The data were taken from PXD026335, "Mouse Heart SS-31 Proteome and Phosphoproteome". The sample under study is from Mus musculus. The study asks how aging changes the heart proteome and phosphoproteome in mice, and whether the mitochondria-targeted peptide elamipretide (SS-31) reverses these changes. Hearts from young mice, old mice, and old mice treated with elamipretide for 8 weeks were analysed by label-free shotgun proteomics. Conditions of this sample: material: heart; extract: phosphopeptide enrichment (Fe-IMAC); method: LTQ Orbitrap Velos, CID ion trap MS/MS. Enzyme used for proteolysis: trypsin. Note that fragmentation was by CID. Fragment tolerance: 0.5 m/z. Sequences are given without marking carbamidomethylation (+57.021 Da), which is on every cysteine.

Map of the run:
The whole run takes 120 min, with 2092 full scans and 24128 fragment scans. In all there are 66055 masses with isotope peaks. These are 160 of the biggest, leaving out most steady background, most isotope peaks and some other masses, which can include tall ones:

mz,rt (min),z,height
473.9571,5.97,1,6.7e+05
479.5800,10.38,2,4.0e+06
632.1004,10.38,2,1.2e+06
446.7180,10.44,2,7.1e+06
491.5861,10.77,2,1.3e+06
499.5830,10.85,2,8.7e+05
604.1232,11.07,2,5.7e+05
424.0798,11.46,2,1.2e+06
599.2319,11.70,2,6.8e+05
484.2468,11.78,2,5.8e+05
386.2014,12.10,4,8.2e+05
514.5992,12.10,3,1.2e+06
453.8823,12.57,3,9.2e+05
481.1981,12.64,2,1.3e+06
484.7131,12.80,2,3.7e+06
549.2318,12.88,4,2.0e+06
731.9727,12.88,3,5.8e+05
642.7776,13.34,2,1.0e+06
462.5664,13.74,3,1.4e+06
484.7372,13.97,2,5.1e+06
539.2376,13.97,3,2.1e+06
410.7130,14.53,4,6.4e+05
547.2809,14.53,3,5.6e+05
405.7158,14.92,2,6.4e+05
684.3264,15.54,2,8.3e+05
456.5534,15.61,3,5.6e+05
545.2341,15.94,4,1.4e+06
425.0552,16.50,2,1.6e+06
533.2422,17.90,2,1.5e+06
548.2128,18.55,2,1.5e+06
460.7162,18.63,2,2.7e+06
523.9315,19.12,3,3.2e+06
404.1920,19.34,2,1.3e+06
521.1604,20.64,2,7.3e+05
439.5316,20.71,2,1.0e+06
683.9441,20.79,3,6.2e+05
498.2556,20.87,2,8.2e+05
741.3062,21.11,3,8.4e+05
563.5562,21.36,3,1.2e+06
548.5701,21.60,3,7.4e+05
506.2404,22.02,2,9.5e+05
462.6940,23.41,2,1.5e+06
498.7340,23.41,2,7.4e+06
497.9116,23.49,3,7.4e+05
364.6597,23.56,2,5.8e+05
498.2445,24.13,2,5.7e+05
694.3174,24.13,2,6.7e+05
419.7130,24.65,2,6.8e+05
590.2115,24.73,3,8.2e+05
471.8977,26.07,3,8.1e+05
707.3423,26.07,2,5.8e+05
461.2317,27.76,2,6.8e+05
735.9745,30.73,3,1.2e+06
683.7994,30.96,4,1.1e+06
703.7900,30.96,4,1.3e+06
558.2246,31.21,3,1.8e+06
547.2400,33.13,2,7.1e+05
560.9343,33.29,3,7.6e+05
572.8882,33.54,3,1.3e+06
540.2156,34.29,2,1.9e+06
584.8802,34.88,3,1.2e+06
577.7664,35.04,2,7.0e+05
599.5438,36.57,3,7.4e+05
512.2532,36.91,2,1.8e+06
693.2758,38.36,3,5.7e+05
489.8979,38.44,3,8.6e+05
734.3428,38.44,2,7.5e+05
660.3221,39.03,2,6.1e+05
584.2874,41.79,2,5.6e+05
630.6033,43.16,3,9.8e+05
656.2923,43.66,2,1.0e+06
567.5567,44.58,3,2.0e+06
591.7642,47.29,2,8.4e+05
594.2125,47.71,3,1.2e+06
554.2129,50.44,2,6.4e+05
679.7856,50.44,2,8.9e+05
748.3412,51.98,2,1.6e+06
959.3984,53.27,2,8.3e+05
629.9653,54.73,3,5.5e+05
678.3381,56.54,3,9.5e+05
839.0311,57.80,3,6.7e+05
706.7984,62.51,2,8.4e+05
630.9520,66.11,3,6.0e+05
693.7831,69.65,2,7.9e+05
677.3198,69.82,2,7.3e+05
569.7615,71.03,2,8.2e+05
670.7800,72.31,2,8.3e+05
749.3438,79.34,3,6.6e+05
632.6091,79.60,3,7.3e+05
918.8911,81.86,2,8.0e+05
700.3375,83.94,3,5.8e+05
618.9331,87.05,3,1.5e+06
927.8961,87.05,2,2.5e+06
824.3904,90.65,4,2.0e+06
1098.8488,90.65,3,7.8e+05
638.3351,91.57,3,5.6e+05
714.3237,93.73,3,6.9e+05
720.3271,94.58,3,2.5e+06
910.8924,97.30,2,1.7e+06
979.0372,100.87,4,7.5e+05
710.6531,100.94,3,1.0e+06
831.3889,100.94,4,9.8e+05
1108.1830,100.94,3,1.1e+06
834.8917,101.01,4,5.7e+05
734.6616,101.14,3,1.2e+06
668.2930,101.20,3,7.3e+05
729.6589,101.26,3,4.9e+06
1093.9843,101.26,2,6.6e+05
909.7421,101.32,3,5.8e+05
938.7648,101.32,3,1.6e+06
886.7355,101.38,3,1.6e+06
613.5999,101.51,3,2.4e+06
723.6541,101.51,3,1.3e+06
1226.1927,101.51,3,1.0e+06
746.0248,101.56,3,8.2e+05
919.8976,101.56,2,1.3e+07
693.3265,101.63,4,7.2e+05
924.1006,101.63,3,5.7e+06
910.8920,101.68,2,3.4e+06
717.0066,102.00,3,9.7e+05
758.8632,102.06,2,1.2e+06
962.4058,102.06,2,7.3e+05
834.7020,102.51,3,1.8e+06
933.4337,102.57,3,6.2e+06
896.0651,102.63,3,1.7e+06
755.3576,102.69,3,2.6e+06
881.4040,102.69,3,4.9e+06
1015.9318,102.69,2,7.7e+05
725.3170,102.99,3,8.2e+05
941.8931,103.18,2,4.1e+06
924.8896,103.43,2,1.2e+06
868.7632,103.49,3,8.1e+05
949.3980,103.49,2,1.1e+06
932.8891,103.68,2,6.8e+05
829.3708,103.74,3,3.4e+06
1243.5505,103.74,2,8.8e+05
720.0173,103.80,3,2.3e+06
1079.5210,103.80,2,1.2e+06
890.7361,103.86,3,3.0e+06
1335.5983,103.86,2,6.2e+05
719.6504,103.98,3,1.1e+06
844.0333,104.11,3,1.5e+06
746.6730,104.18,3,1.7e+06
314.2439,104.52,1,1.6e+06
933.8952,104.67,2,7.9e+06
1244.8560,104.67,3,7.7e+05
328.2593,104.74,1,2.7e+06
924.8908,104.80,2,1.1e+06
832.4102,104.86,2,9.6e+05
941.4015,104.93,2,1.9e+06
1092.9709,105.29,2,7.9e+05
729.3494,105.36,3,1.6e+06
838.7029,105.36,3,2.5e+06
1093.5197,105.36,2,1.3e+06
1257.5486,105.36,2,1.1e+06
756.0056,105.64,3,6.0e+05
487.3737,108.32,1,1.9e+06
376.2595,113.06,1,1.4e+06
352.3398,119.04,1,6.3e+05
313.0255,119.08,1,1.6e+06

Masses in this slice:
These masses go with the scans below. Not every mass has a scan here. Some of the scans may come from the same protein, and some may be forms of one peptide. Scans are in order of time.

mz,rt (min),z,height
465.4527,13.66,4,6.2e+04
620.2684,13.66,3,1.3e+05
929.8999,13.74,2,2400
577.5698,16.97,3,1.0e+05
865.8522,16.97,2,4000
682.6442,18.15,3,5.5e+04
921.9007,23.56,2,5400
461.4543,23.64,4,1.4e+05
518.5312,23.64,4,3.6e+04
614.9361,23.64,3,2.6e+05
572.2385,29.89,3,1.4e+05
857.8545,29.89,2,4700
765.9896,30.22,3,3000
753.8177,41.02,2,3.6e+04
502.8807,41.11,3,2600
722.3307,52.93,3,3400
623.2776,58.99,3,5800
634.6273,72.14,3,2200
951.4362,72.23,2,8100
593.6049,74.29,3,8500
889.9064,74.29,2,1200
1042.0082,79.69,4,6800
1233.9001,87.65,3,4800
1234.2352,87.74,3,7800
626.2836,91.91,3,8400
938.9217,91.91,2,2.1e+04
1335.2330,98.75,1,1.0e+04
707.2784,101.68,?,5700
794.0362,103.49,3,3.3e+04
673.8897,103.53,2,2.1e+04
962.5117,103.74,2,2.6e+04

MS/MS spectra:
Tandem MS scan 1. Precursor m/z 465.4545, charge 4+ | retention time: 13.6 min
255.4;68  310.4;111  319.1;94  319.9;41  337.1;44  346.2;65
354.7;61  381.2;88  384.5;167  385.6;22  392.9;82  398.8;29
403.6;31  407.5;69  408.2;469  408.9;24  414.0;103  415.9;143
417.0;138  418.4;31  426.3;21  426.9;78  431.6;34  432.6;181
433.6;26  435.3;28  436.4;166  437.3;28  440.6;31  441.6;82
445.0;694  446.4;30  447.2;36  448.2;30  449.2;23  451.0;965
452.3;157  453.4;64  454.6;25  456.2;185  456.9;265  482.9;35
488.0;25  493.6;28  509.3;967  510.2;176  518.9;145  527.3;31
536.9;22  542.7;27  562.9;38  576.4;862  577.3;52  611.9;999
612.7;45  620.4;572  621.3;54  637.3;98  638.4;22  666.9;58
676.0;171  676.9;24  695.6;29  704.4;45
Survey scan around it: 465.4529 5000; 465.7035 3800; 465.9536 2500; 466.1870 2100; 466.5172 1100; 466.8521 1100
Proposed sequence: KRHS[+79.9663]GDFGADAQGAM[+15.9949]SK
Probability: 98%
Annotated peaks: 381.2 is y3, 408.2 is b11+++, 451.0 is b12+++, 452.3 is y4, 453.4 is y4 iso1, 509.3 is y5, 510.2 is y5 iso1, 518.9 is b9++, 527.3 is b10-H3PO4++, 562.9 is b11-H3PO4++, 576.4 is b10++, 611.9 is b11++, 637.3 is y6, 638.4 is y6 iso1, 676.0 is b12++

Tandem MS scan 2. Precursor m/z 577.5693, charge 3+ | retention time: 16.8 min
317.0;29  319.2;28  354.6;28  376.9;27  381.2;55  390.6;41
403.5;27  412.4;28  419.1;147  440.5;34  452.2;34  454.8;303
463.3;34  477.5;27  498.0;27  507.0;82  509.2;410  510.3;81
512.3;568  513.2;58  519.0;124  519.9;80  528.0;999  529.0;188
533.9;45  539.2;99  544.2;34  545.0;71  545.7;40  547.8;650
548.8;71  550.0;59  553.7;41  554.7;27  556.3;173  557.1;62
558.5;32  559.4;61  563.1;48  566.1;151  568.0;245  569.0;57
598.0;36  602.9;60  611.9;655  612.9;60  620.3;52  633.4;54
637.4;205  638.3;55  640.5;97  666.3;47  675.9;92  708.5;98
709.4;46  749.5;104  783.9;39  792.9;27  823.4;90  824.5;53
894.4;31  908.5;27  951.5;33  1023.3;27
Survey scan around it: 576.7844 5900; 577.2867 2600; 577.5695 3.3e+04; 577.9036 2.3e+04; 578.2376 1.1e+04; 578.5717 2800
Relative to scan 1, this peptide measures about 128.10 Da lighter. The peaks in common include scan 1's y3, y4, y5 and y6. Moved by the same mass, divided by the ion's charge: scan 1's b9++ to 454.8 (b8++ here), b10++ to 512.3 (b9++ here), b11++ to 547.8 (b10++ here), b12++ to 611.9 (b11++ here).
Proposed sequence: RHS[+79.9663]GDFGADAQGAM[+15.9949]SK
Probability: 99%
Annotated peaks: 381.2 is y3, 412.4 is y8++, 419.1 is b7++, 452.2 is y4, 454.8 is b8++, 463.3 is b9-H3PO4++, 509.2 is y5, 510.3 is y5 iso1, 512.3 is b9++, 547.8 is b10++, 611.9 is b11++, 633.4 is b5, 637.4 is y6, 638.3 is y6 iso1, 640.5 is b12++, 675.9 is b13++, 708.5 is y7, 709.4 is y7 iso1, 749.5 is b14++, 792.9 is b15++, 823.4 is y8, 824.5 is y8 iso1, 894.4 is y9, 908.5 is b8, 951.5 is y10, 1023.3 is b9

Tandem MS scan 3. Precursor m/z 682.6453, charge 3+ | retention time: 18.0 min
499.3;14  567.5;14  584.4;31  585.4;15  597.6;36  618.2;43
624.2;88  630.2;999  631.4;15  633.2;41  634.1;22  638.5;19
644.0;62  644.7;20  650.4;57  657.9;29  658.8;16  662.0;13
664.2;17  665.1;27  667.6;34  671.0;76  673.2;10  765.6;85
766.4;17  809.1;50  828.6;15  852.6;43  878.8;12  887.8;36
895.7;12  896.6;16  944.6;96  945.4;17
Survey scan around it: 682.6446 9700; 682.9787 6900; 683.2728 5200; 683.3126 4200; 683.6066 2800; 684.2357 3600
Proposed sequence: GTPSSSPVSPQES[+79.9663]PKHESK
Probability: 55%
Other contenders: GTPSSSPVSPQESPKHES[+79.9663]K, probability 25%; GTPSSSPVS[+79.9663]PQESPKHESK, probability 10%
The doubt is over which residue is modified.
Annotated peaks under the best match: 624.2 is y10++ or y17-H2O+++, 630.2 is y17+++, 765.6 is y13++, 809.1 is y14++, 852.6 is y15++, 944.6 is y17++

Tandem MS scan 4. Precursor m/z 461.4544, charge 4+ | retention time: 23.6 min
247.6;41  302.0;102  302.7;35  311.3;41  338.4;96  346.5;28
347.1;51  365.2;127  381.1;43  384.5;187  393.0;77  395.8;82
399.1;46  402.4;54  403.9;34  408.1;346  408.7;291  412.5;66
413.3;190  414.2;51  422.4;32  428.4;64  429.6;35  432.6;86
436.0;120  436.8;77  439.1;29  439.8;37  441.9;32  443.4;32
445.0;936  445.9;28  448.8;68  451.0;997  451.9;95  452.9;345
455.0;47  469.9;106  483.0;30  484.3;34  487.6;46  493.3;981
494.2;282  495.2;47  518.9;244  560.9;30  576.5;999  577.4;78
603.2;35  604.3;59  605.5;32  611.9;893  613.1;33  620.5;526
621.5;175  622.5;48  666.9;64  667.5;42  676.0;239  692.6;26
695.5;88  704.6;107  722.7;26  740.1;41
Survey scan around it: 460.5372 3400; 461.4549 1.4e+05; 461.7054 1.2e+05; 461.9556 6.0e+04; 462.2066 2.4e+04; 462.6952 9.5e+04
Against scan 1, the neutral mass is about 16.00 Da lighter. The peaks in common include that scan's b9++, b10++, b11++, b12++ and b12+++. Shifted by that mass: that scan's y3 to 365.2, y5 to 493.3.
Proposed sequence: KRHS[+79.9663]GDFGADAQGAMSK
Probability: 99%
Annotated peaks: 365.2 is y3, 451.0 is b12+++, 469.9 is b9-H3PO4++ or b13+++, 493.3 is y5, 494.2 is y5 iso1, 518.9 is b9++, 576.5 is b10++, 611.9 is b11++, 676.0 is b12++, 695.5 is b13-H2O++, 704.6 is b13++

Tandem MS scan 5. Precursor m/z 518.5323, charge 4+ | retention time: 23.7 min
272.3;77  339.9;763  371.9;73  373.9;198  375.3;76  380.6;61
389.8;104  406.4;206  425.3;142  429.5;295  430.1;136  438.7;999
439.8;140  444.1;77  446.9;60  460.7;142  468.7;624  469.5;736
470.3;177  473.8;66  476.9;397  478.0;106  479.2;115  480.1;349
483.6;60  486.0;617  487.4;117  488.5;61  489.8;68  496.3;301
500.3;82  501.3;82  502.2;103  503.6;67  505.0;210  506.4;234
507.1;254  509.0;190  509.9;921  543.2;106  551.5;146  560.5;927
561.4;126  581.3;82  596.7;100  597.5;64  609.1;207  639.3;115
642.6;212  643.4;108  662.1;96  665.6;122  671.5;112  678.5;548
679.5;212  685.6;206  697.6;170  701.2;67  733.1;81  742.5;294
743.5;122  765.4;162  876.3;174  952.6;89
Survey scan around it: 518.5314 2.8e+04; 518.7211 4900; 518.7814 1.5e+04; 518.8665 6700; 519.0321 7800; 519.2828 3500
Proposed sequence: [+27.9949]-KKGQHAAEIQPLAQSHATK
Probability: 80%
Annotated peaks: 272.3 is y5++, 339.9 is b6++, 371.9 is y7++, 375.3 is b7++, 444.1 is b12+++, 470.3 is b4, 476.9 is y9++, 487.4 is b9-H2O++, 496.3 is b9++, 543.2 is y5, 551.5 is b10-H2O++, 560.5 is b10++, 609.1 is b11++ or b17+++, 639.3 is y18+++, 662.1 is y12++, 665.6 is b12++, 671.5 is y6, 678.5 is b6, 679.5 is b6 iso1, 697.6 is y13++, 701.2 is b13++, 733.1 is y14++, 742.5 is y7, 743.5 is y7 iso1, 765.4 is b14++, 952.6 is y9

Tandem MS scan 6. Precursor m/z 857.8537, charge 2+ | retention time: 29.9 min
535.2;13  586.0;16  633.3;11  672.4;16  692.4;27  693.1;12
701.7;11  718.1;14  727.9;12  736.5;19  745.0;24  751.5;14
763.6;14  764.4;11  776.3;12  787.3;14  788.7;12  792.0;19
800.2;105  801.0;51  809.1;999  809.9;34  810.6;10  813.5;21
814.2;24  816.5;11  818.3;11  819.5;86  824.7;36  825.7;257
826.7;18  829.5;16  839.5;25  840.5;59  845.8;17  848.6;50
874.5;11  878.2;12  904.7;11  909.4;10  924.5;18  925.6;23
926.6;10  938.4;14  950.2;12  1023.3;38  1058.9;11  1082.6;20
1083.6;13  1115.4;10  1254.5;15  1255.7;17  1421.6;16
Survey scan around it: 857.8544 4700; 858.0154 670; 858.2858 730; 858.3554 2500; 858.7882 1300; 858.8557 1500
Proposed sequence: RHS[+79.9663]GDFGADAQGAMSK
Probability: 90%
Annotated peaks: 535.2 is b5-H3PO4, 692.4 is y7, 809.1 is p-H3PO4++, 819.5 is b7-H2O, 925.6 is b9-H3PO4, 926.6 is b9-H3PO4 iso1, 1023.3 is b9, 1082.6 is y11, 1083.6 is y11 iso1

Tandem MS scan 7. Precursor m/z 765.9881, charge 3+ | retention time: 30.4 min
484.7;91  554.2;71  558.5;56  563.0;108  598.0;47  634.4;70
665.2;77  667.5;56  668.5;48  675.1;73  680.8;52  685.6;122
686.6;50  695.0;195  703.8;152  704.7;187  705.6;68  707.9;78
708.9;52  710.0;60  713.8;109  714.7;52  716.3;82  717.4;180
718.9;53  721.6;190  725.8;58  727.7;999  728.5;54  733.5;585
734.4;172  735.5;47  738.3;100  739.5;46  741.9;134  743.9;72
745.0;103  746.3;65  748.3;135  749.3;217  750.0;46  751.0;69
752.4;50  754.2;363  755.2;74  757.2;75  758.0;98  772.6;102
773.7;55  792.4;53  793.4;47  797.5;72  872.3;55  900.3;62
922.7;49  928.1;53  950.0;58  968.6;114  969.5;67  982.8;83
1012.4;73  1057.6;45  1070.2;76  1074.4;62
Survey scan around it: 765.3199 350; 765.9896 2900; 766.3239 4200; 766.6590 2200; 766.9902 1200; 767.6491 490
Proposed sequence: AS[+79.9663]SSYRGTPSSS[+79.9663]PVSPQESPK
Probability: 15%
Other contenders: ASSSYRGT[+79.9663]PSSS[+79.9663]PVSPQESPK, probability 15%; ASS[+79.9663]SYRGTPSSS[+79.9663]PVSPQESPK, probability 15%; ASSS[+79.9663]YRGTPSSS[+79.9663]PVSPQESPK, probability 10%
The doubt is over which residue is modified.
Annotated peaks under the best match: 563.0 is y11-H3PO4++, 634.4 is b6-H3PO4, 685.6 is y6, 686.6 is y6 iso1, 695.0 is y13-H2O++, 703.8 is y13++, 733.5 is p-H3PO4+++, 754.2 is b14-H2O++ or y14++, 772.6 is y7, 773.7 is y7 iso1, 792.4 is b8-H3PO4, 968.6 is y9, 1074.4 is b10

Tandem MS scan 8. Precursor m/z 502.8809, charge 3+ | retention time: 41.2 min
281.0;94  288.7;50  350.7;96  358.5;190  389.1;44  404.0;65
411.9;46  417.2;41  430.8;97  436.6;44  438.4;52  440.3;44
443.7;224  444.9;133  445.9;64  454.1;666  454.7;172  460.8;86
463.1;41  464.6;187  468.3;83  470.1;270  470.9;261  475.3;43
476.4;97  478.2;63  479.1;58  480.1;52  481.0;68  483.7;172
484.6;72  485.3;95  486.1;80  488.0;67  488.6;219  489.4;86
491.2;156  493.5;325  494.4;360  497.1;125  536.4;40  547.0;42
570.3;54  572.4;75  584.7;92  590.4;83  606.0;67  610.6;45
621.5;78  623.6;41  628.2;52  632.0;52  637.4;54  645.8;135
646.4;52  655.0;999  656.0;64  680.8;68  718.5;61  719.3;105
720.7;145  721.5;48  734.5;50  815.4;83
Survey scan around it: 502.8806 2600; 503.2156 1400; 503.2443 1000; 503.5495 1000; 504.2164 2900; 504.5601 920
Compared with scan 4, the neutral mass is about 336.17 Da lighter. Shared peaks include scan 4's y5. Moved by the same mass, divided by the ion's charge: scan 4's b9++ to 350.7 (b7++ here), b11++ to 443.7 (b9++ here).
Proposed sequence: [+27.9949]-HSGDFGADAQGAMSK
Probability: 85%
Annotated peaks: 350.7 is b7++, 443.7 is b9++, 468.3 is y10++, 493.5 is y5, 497.1 is p-H2O+++, 637.4 is b13++, 680.8 is b14++, 815.4 is b8

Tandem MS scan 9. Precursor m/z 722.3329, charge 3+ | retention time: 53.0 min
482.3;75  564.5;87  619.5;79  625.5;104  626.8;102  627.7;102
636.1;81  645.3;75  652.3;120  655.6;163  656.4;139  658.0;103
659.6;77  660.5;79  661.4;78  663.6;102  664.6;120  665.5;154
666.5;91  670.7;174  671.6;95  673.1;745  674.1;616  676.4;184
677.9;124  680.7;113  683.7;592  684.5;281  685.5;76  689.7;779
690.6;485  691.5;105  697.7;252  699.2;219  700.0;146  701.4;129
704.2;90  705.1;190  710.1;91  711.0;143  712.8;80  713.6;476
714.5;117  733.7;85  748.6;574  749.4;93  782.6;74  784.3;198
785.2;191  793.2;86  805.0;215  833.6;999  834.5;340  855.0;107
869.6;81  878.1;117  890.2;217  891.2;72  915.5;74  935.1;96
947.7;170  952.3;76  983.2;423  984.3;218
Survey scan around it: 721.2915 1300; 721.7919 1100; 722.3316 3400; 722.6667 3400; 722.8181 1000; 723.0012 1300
Proposed sequence: VTADIGLGS[+79.9663]DSVCARPSSHR
Probability: 30%
Other contenders: VTADIGLGSDSVCARPS[+79.9663]SHR, probability 25%; VTADIGLGSDSVCARPSS[+79.9663]HR, probability 25%; VTADIGLGSDS[+79.9663]VCARPSSHR, probability 20%
The doubt is over which residue is modified.
Annotated peaks under the best match: 482.3 is b5-H2O, 689.7 is p-H3PO4+++, 713.6 is b14++, 748.6 is y13++, 805.0 is y14++, 833.6 is y15++, 890.2 is y16++, 947.7 is y17++, 983.2 is y18++

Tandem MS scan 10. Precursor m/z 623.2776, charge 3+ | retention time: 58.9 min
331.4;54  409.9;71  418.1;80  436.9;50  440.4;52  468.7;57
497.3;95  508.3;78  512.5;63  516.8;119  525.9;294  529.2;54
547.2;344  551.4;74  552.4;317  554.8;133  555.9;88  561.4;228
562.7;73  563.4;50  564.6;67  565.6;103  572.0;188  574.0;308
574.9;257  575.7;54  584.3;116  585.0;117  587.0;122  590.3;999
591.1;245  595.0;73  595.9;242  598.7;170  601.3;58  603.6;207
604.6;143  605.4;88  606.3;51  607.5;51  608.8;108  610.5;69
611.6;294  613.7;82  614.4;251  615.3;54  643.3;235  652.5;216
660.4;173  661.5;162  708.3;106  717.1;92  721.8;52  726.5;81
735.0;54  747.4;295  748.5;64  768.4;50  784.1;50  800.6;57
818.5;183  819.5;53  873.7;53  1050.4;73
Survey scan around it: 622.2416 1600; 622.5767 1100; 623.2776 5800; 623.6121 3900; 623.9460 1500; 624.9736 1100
Proposed sequence: RESDGT[+79.9663]PGGLASLENER
Probability: 75%
Other contenders: RES[+79.9663]DGTPGGLASLENER, probability 25%
The doubt is over which residue is modified.
Annotated peaks under the best match: 409.9 is y7++, 512.5 is b11-H3PO4++, 516.8 is b10-H2O++, 525.9 is b10++, 547.2 is y4, 552.4 is b11-H2O++, 561.4 is b11++, 572.0 is y11++, 590.3 is p-H3PO4+++, 595.9 is b12-H2O++, 652.5 is b13-H2O++, 660.4 is y5, 708.3 is b6-H2O, 717.1 is b14-H2O++, 747.4 is y6, 818.5 is y7, 819.5 is y7 iso1, 1050.4 is b10

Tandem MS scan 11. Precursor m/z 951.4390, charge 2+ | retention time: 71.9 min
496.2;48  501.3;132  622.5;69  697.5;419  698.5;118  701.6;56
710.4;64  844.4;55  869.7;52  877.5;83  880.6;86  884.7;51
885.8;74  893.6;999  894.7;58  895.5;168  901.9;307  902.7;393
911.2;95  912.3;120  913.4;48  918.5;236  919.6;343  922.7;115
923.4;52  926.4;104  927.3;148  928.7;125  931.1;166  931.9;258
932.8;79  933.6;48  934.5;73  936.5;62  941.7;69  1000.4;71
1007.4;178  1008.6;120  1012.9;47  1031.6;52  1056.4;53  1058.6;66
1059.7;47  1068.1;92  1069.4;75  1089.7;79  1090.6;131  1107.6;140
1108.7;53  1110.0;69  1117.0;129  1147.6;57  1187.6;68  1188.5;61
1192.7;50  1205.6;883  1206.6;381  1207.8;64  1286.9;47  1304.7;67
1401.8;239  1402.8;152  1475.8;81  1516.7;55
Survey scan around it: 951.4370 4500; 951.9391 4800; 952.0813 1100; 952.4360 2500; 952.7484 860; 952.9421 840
Proposed sequence: AGEQDPVPTPAELTS[+79.9663]PGR
Probability: 95%
Annotated peaks: 496.2 is y4, 501.3 is b5, 697.5 is b7, 698.5 is b7 iso1, 701.6 is y13++, 710.4 is y6, 877.5 is b9-H2O, 895.5 is b9, 902.7 is p-H3PO4++, 1007.4 is y9, 1008.6 is y9 iso1, 1090.6 is y10-H2O, 1107.6 is y11-H3PO4, 1187.6 is y11-H2O, 1192.7 is b12, 1205.6 is y11, 1206.6 is y11 iso1, 1304.7 is y12, 1401.8 is y13, 1402.8 is y13 iso1, 1475.8 is b15-H3PO4, 1516.7 is y14

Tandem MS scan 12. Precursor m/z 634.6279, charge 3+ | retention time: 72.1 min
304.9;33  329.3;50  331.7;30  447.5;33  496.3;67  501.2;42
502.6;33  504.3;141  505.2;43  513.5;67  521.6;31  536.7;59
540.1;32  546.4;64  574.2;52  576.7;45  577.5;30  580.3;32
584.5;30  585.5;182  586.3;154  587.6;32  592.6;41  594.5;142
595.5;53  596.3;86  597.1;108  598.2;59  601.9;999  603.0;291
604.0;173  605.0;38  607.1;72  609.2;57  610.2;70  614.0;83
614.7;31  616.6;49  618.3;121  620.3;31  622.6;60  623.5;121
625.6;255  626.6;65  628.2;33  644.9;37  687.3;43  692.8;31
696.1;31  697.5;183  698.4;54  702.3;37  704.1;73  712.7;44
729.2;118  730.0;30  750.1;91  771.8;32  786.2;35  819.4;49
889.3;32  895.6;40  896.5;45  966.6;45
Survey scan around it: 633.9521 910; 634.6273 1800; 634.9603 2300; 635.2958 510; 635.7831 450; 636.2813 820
The same neutral mass as scan 11, in a different charge state and at about the same time. The peaks in common include that scan's b5, b7, b9 and y4.
Proposed sequence: AGEQDPVPTPAELTS[+79.9663]PGR
Probability: 90%
Annotated peaks: 329.3 is y3, 496.3 is y4, 501.2 is b5, 504.3 is y9++, 594.5 is y11-H2O++, 597.1 is b12++ or y5, 601.9 is p-H3PO4+++, 697.5 is b7, 698.4 is b7 iso1, 750.1 is y14-H2O++, 895.6 is b9

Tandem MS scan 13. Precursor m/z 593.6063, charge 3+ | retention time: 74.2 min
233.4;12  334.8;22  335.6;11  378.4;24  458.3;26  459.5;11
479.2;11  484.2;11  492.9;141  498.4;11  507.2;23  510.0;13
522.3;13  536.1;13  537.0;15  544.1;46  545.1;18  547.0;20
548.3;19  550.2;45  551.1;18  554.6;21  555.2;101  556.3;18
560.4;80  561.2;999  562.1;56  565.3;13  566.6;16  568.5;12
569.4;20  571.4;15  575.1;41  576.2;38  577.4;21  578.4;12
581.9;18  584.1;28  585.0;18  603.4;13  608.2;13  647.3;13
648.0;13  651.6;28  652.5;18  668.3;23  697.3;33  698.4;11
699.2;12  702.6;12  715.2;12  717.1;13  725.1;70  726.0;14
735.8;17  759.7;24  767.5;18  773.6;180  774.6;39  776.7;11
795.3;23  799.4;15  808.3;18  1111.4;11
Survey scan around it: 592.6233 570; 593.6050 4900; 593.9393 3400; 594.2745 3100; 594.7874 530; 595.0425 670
Proposed sequence: YS[+79.9663]FSDDTKSPLSVPR
Probability: 95%
Annotated peaks: 334.8 is y6++, 378.4 is y7++, 458.3 is y4, 492.9 is y9++, 507.2 is b9-H3PO4++, 550.2 is y10++, 561.2 is p-H3PO4+++, 668.3 is y6, 697.3 is b6-H3PO4, 698.4 is b6-H3PO4 iso1, 725.1 is y13++, 795.3 is b6

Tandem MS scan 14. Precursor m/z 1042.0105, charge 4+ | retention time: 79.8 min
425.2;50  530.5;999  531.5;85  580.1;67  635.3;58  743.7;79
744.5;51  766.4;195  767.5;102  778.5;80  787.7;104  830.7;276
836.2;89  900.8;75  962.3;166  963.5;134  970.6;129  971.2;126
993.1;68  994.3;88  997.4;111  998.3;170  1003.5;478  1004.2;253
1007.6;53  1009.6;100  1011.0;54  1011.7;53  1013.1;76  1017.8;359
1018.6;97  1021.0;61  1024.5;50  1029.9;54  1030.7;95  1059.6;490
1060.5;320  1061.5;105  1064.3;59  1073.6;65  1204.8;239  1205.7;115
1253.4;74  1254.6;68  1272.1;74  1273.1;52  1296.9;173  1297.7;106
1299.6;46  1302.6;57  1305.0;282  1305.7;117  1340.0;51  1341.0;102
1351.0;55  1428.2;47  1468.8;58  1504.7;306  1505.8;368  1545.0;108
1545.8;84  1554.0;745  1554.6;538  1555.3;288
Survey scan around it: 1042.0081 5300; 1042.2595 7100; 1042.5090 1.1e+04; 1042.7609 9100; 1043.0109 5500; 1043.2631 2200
Proposed sequence: RPHHSQPASACGSLSPASQTS[+79.9663]PPSPPPPLVPPVPEDLHR
Probability: 40%
Other contenders: RPHHSQPASACGSLSPASQTSPPS[+79.9663]PPPPLVPPVPEDLHR, probability 15%; RPHHSQPASACGSLS[+79.9663]PASQTSPPSPPPPLVPPVPEDLHR, probability 15%; RPHHSQPASACGSLSPAS[+79.9663]QTSPPSPPPPLVPPVPEDLHR, probability 10%
The doubt is over which residue is modified.
Annotated peaks under the best match: 425.2 is y3, 530.5 is y9++, 743.7 is b14++, 766.4 is y6, 767.5 is y6 iso1, 787.7 is b15++, 836.2 is b24+++ or b16++, 962.3 is y8, 971.2 is y18++, 998.3 is b9, 1003.5 is b30-H3PO4+++ or b29+++, 1017.8 is p-H3PO4++++, 1059.6 is y9, 1060.5 is y9 iso1, 1064.3 is b21-H3PO4++, 1204.8 is b24-H3PO4++, 1272.1 is y37-H3PO4+++, 1296.9 is y24++, 1340.0 is y25++, 1468.8 is y28++, 1554.0 is b30++

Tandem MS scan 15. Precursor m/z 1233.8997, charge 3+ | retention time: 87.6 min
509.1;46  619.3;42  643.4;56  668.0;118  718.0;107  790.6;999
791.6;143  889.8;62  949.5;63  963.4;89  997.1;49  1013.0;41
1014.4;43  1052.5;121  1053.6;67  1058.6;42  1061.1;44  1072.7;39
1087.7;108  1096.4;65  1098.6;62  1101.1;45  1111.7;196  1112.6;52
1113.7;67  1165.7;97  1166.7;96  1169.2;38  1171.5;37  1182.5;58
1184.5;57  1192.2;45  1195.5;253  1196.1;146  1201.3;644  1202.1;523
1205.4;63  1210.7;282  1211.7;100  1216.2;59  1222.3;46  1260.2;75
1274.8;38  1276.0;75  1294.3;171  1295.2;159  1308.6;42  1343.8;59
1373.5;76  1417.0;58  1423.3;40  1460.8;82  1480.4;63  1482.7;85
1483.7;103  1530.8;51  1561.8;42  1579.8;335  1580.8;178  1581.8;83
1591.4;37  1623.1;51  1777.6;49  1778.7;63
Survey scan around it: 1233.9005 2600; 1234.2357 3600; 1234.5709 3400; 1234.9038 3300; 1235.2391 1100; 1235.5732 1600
Proposed sequence: SPSANSPQSSAVS[+79.9663]PTPDITSEPPGYIYSSNFHAVK
Probability: 65%
Other contenders: SPSANSPQSSAVSPT[+79.9663]PDITSEPPGYIYSSNFHAVK, probability 25%
The doubt is over which residue is modified.
Annotated peaks under the best match: 790.6 is y14++, 1014.4 is b11, 1052.5 is y9, 1053.6 is y9 iso1, 1096.4 is b12-NH3, 1111.7 is y20++, 1113.7 is b12, 1165.7 is y10, 1182.5 is b13-H3PO4, 1201.3 is p-H3PO4+++, 1210.7 is y22++, 1276.0 is b26-H3PO4++, 1294.3 is y23++, 1343.8 is y24++, 1482.7 is y13, 1561.8 is y14-H2O, 1579.8 is y14, 1580.8 is y14 iso1

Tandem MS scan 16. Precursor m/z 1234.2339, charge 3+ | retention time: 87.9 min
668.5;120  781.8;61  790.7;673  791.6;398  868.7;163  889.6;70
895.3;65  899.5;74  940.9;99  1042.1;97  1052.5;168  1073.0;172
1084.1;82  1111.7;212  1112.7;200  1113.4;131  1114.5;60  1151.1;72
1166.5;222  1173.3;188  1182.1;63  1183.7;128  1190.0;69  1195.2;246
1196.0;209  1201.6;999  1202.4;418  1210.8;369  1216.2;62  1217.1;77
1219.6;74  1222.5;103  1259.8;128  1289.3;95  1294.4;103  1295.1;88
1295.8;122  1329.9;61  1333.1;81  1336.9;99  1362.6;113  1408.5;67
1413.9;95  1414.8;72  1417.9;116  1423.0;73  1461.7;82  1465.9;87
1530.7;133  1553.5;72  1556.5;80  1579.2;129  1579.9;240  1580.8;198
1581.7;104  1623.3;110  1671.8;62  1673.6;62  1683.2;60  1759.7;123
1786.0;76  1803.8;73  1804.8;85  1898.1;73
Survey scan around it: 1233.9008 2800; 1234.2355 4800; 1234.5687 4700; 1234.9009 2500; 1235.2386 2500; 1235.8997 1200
Proposed sequence: SPSANSPQSSAVS[+79.9663]PTPDITSEPPGYIYSSNFHAVK at M+1
Probability: 50%
Other contenders: SPSANSPQSSAVSPT[+79.9663]PDITSEPPGYIYSSNFHAVK at M+1, probability 20%
The doubt is over which residue is modified.
Annotated peaks under the best match: 790.7 is y14++, 889.6 is y8, 1052.5 is y9, 1111.7 is y20++, 1113.4 is b12, 1114.5 is b12 iso1, 1201.6 is p-H3PO4+++, 1210.8 is y22++, 1294.4 is y23++, 1413.9 is y26-H2O++, 1423.0 is y26++, 1461.7 is b15-NH3, 1530.7 is y28++, 1579.2 is y29++, 1579.9 is y14, 1580.8 is y14 iso1, 1673.6 is b17-NH3, 1683.2 is b32-H2O++, 1803.8 is b18, 1804.8 is b18 iso1

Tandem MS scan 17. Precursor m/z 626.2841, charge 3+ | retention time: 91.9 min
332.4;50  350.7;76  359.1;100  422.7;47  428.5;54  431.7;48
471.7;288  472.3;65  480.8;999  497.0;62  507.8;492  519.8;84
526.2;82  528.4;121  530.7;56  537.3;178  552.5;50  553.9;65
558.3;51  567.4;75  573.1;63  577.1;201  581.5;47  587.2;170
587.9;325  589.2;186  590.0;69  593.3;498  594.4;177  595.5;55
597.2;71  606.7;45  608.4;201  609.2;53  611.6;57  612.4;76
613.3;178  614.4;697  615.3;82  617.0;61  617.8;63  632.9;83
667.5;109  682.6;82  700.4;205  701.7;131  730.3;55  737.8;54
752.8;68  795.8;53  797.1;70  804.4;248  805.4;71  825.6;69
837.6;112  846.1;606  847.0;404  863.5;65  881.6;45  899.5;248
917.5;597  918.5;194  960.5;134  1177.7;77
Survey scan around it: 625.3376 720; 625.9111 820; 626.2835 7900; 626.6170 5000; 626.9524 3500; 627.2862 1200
Proposed sequence: TPVDYIDLPYSSS[+79.9663]PSR
Probability: 90%
Other contenders: TPVDYIDLPYSS[+79.9663]SPSR, probability 5%
The doubt is over which residue is modified.
Annotated peaks under the best match: 350.7 is y6++, 359.1 is y3, 480.8 is y8++, 507.8 is b9++, 526.2 is y4, 528.4 is y9-H2O++, 537.3 is y9++, 558.3 is b5-H2O, 589.2 is b10++, 593.3 is p-H3PO4+++, 613.3 is y5, 632.9 is b11++, 667.5 is b12-H2O++, 700.4 is y6, 804.4 is b7, 805.4 is b7 iso1, 863.5 is y7, 917.5 is b8, 918.5 is b8 iso1, 960.5 is y8, 1177.7 is b10

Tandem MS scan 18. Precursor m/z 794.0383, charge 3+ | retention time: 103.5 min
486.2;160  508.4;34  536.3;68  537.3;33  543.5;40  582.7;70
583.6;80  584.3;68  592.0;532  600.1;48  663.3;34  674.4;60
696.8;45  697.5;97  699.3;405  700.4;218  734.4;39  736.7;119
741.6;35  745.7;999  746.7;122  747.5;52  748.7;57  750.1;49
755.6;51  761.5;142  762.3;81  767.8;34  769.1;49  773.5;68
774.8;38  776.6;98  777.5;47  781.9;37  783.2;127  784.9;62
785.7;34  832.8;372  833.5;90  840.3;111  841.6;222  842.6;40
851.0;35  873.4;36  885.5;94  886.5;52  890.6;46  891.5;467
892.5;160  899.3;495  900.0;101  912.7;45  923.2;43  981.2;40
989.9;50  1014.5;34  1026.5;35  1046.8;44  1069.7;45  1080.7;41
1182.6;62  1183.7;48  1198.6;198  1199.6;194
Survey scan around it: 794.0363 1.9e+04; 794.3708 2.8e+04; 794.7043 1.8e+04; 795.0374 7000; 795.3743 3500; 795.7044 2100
Proposed sequence: SLAMT[+79.9663]PPLPPLPEASVYDMDR
Probability: 70%
Other contenders: S[+79.9663]LAMTPPLPPLPEASVYDMDR, probability 30%
The doubt is over which residue is modified.
Annotated peaks under the best match: 486.2 is b5-H3PO4, 536.3 is y4, 592.0 is y10++, 663.3 is b6-H2O, 699.3 is y5, 700.4 is y5 iso1, 745.7 is y13++, 761.5 is p-H3PO4+++, 832.8 is b16-H2O++, 841.6 is b16++ or y15-H2O++, 873.4 is b8-H2O, 885.5 is y7, 886.5 is y7 iso1, 891.5 is b8, 892.5 is b8 iso1, 899.3 is y16++, 1182.6 is y10, 1183.7 is y10 iso1, 1198.6 is b11

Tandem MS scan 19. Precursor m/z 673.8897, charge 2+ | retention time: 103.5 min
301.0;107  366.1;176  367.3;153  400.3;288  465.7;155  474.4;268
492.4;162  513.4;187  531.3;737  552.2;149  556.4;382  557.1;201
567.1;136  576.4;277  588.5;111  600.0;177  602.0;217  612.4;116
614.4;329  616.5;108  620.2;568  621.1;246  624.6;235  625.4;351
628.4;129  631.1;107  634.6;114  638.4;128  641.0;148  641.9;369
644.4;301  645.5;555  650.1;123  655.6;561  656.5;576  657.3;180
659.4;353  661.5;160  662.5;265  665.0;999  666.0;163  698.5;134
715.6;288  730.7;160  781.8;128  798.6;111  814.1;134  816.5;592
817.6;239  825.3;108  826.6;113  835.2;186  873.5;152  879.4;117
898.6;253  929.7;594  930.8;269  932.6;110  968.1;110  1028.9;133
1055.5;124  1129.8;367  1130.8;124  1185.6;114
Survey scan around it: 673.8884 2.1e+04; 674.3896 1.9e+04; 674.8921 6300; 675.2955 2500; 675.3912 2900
Proposed sequence: GCTVLTALGTILK
Probability: 99%
Annotated peaks: 474.4 is y4, 513.4 is y5-H2O or b5-H2O, 531.3 is b5 or y5, 614.4 is b6-H2O, 644.4 is y6, 645.5 is y12++, 665.0 is p-H2O++, 698.5 is y7-NH3, 715.6 is y7, 816.5 is y8, 817.6 is y8 iso1, 873.5 is b9, 929.7 is y9, 930.8 is y9 iso1, 1129.8 is y11, 1130.8 is y11 iso1

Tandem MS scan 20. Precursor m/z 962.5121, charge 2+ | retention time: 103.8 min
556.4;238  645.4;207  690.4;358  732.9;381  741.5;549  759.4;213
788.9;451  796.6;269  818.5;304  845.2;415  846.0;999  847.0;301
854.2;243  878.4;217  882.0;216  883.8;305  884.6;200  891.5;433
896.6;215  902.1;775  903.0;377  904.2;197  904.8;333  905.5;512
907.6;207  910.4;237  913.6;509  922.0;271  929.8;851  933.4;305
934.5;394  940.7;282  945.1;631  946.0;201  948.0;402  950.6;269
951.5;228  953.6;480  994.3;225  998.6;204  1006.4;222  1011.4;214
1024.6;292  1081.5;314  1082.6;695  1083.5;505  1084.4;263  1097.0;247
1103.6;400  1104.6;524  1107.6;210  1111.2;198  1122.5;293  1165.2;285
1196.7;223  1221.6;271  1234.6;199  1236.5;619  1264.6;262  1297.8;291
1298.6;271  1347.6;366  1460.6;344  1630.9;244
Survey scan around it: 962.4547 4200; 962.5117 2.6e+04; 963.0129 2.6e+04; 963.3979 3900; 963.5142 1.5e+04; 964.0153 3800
Proposed sequence: [+27.9949]-VEADLAGHGQEVLIGLFK
Probability: 80%
Annotated peaks: 556.4 is b5, 690.4 is y6, 741.5 is y14++, 759.4 is b15++, 878.4 is b9, 953.6 is p-H2O++, 1006.4 is b10, 1103.6 is y10, 1234.6 is b12, 1297.8 is y12, 1298.6 is y12 iso1, 1347.6 is b13, 1460.6 is b14, 1630.9 is b16

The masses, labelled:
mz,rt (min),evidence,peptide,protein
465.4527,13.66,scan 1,KRHS[+79.9663]GDFGADAQGAM[+15.9949]SK,Mb
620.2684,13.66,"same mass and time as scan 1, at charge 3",KRHS[+79.9663]GDFGADAQGAM[+15.9949]SK,Mb
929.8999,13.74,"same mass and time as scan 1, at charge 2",KRHS[+79.9663]GDFGADAQGAM[+15.9949]SK,Mb
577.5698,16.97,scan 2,RHS[+79.9663]GDFGADAQGAM[+15.9949]SK,Mb
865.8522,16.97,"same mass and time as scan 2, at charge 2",RHS[+79.9663]GDFGADAQGAM[+15.9949]SK,Mb
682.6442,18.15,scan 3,GTPSSSPVSPQES[+79.9663]PKHESK (site uncertain),Sorbs1
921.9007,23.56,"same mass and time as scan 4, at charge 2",KRHS[+79.9663]GDFGADAQGAMSK,Mb
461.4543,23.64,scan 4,KRHS[+79.9663]GDFGADAQGAMSK,Mb
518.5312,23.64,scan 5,[+27.9949]-KKGQHAAEIQPLAQSHATK (uncertain),"Mb, if the peptide is right"
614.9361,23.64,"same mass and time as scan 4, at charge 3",KRHS[+79.9663]GDFGADAQGAMSK,Mb
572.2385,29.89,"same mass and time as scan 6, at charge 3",RHS[+79.9663]GDFGADAQGAMSK,Mb
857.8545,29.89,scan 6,RHS[+79.9663]GDFGADAQGAMSK,Mb
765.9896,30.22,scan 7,AS[+79.9663]SSYRGTPSSS[+79.9663]PVSPQESPK (only a guess),"Sorbs1, if the peptide is right"
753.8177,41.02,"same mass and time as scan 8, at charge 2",[+27.9949]-HSGDFGADAQGAMSK,Mb
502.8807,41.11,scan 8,[+27.9949]-HSGDFGADAQGAMSK,Mb
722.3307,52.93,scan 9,VTADIGLGS[+79.9663]DSVCARPSSHR (site uncertain),Arhgef7
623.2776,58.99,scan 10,RESDGT[+79.9663]PGGLASLENER (site uncertain),Sorbs1
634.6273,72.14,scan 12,AGEQDPVPTPAELTS[+79.9663]PGR,Sorbs1
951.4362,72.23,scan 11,AGEQDPVPTPAELTS[+79.9663]PGR,Sorbs1
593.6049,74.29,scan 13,YS[+79.9663]FSDDTKSPLSVPR,Sorbs1
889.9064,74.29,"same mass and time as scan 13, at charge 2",YS[+79.9663]FSDDTKSPLSVPR,Sorbs1
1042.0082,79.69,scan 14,RPHHSQPASACGSLSPASQTS[+79.9663]PPSPPPPLVPPVPEDLHR (only a guess),"Sorbs1, if the peptide is right"
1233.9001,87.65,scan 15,SPSANSPQSSAVS[+79.9663]PTPDITSEPPGYIYSSNFHAVK (site uncertain),Sorbs1
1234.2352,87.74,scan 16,SPSANSPQSSAVS[+79.9663]PTPDITSEPPGYIYSSNFHAVK at M+1 (only a guess),"Sorbs1, if the peptide is right"
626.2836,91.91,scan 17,TPVDYIDLPYSSS[+79.9663]PSR (site uncertain),Sorbs1
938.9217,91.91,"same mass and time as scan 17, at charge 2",TPVDYIDLPYSSS[+79.9663]PSR (site uncertain),Sorbs1
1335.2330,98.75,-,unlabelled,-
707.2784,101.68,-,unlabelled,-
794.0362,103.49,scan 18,SLAMT[+79.9663]PPLPPLPEASVYDMDR (site uncertain),Sorbs1
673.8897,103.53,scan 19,GCTVLTALGTILK,Mb
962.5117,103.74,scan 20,[+27.9949]-VEADLAGHGQEVLIGLFK (uncertain),"Mb, if the peptide is right"

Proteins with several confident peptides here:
- Scans 1, 2, 4, 6, 8 and 19: 4 peptides of Myoglobin (Mb, P04247). These scans cover residues 66-78 and 118-134 of its 154 residues. Scans 5 and 20 may belong here too.
- Scans 3, 10, 11, 12, 13, 15, 17 and 18: 7 peptides of Sorbin and SH3 domain containing 1 (Sorbs1, A0A5F8MPJ2). These scans cover residues 50-68, 296-313, 424-438, 588-639, 837-852 and 904-924 of its 1189 residues. Scans 7, 14 and 16 may belong here too.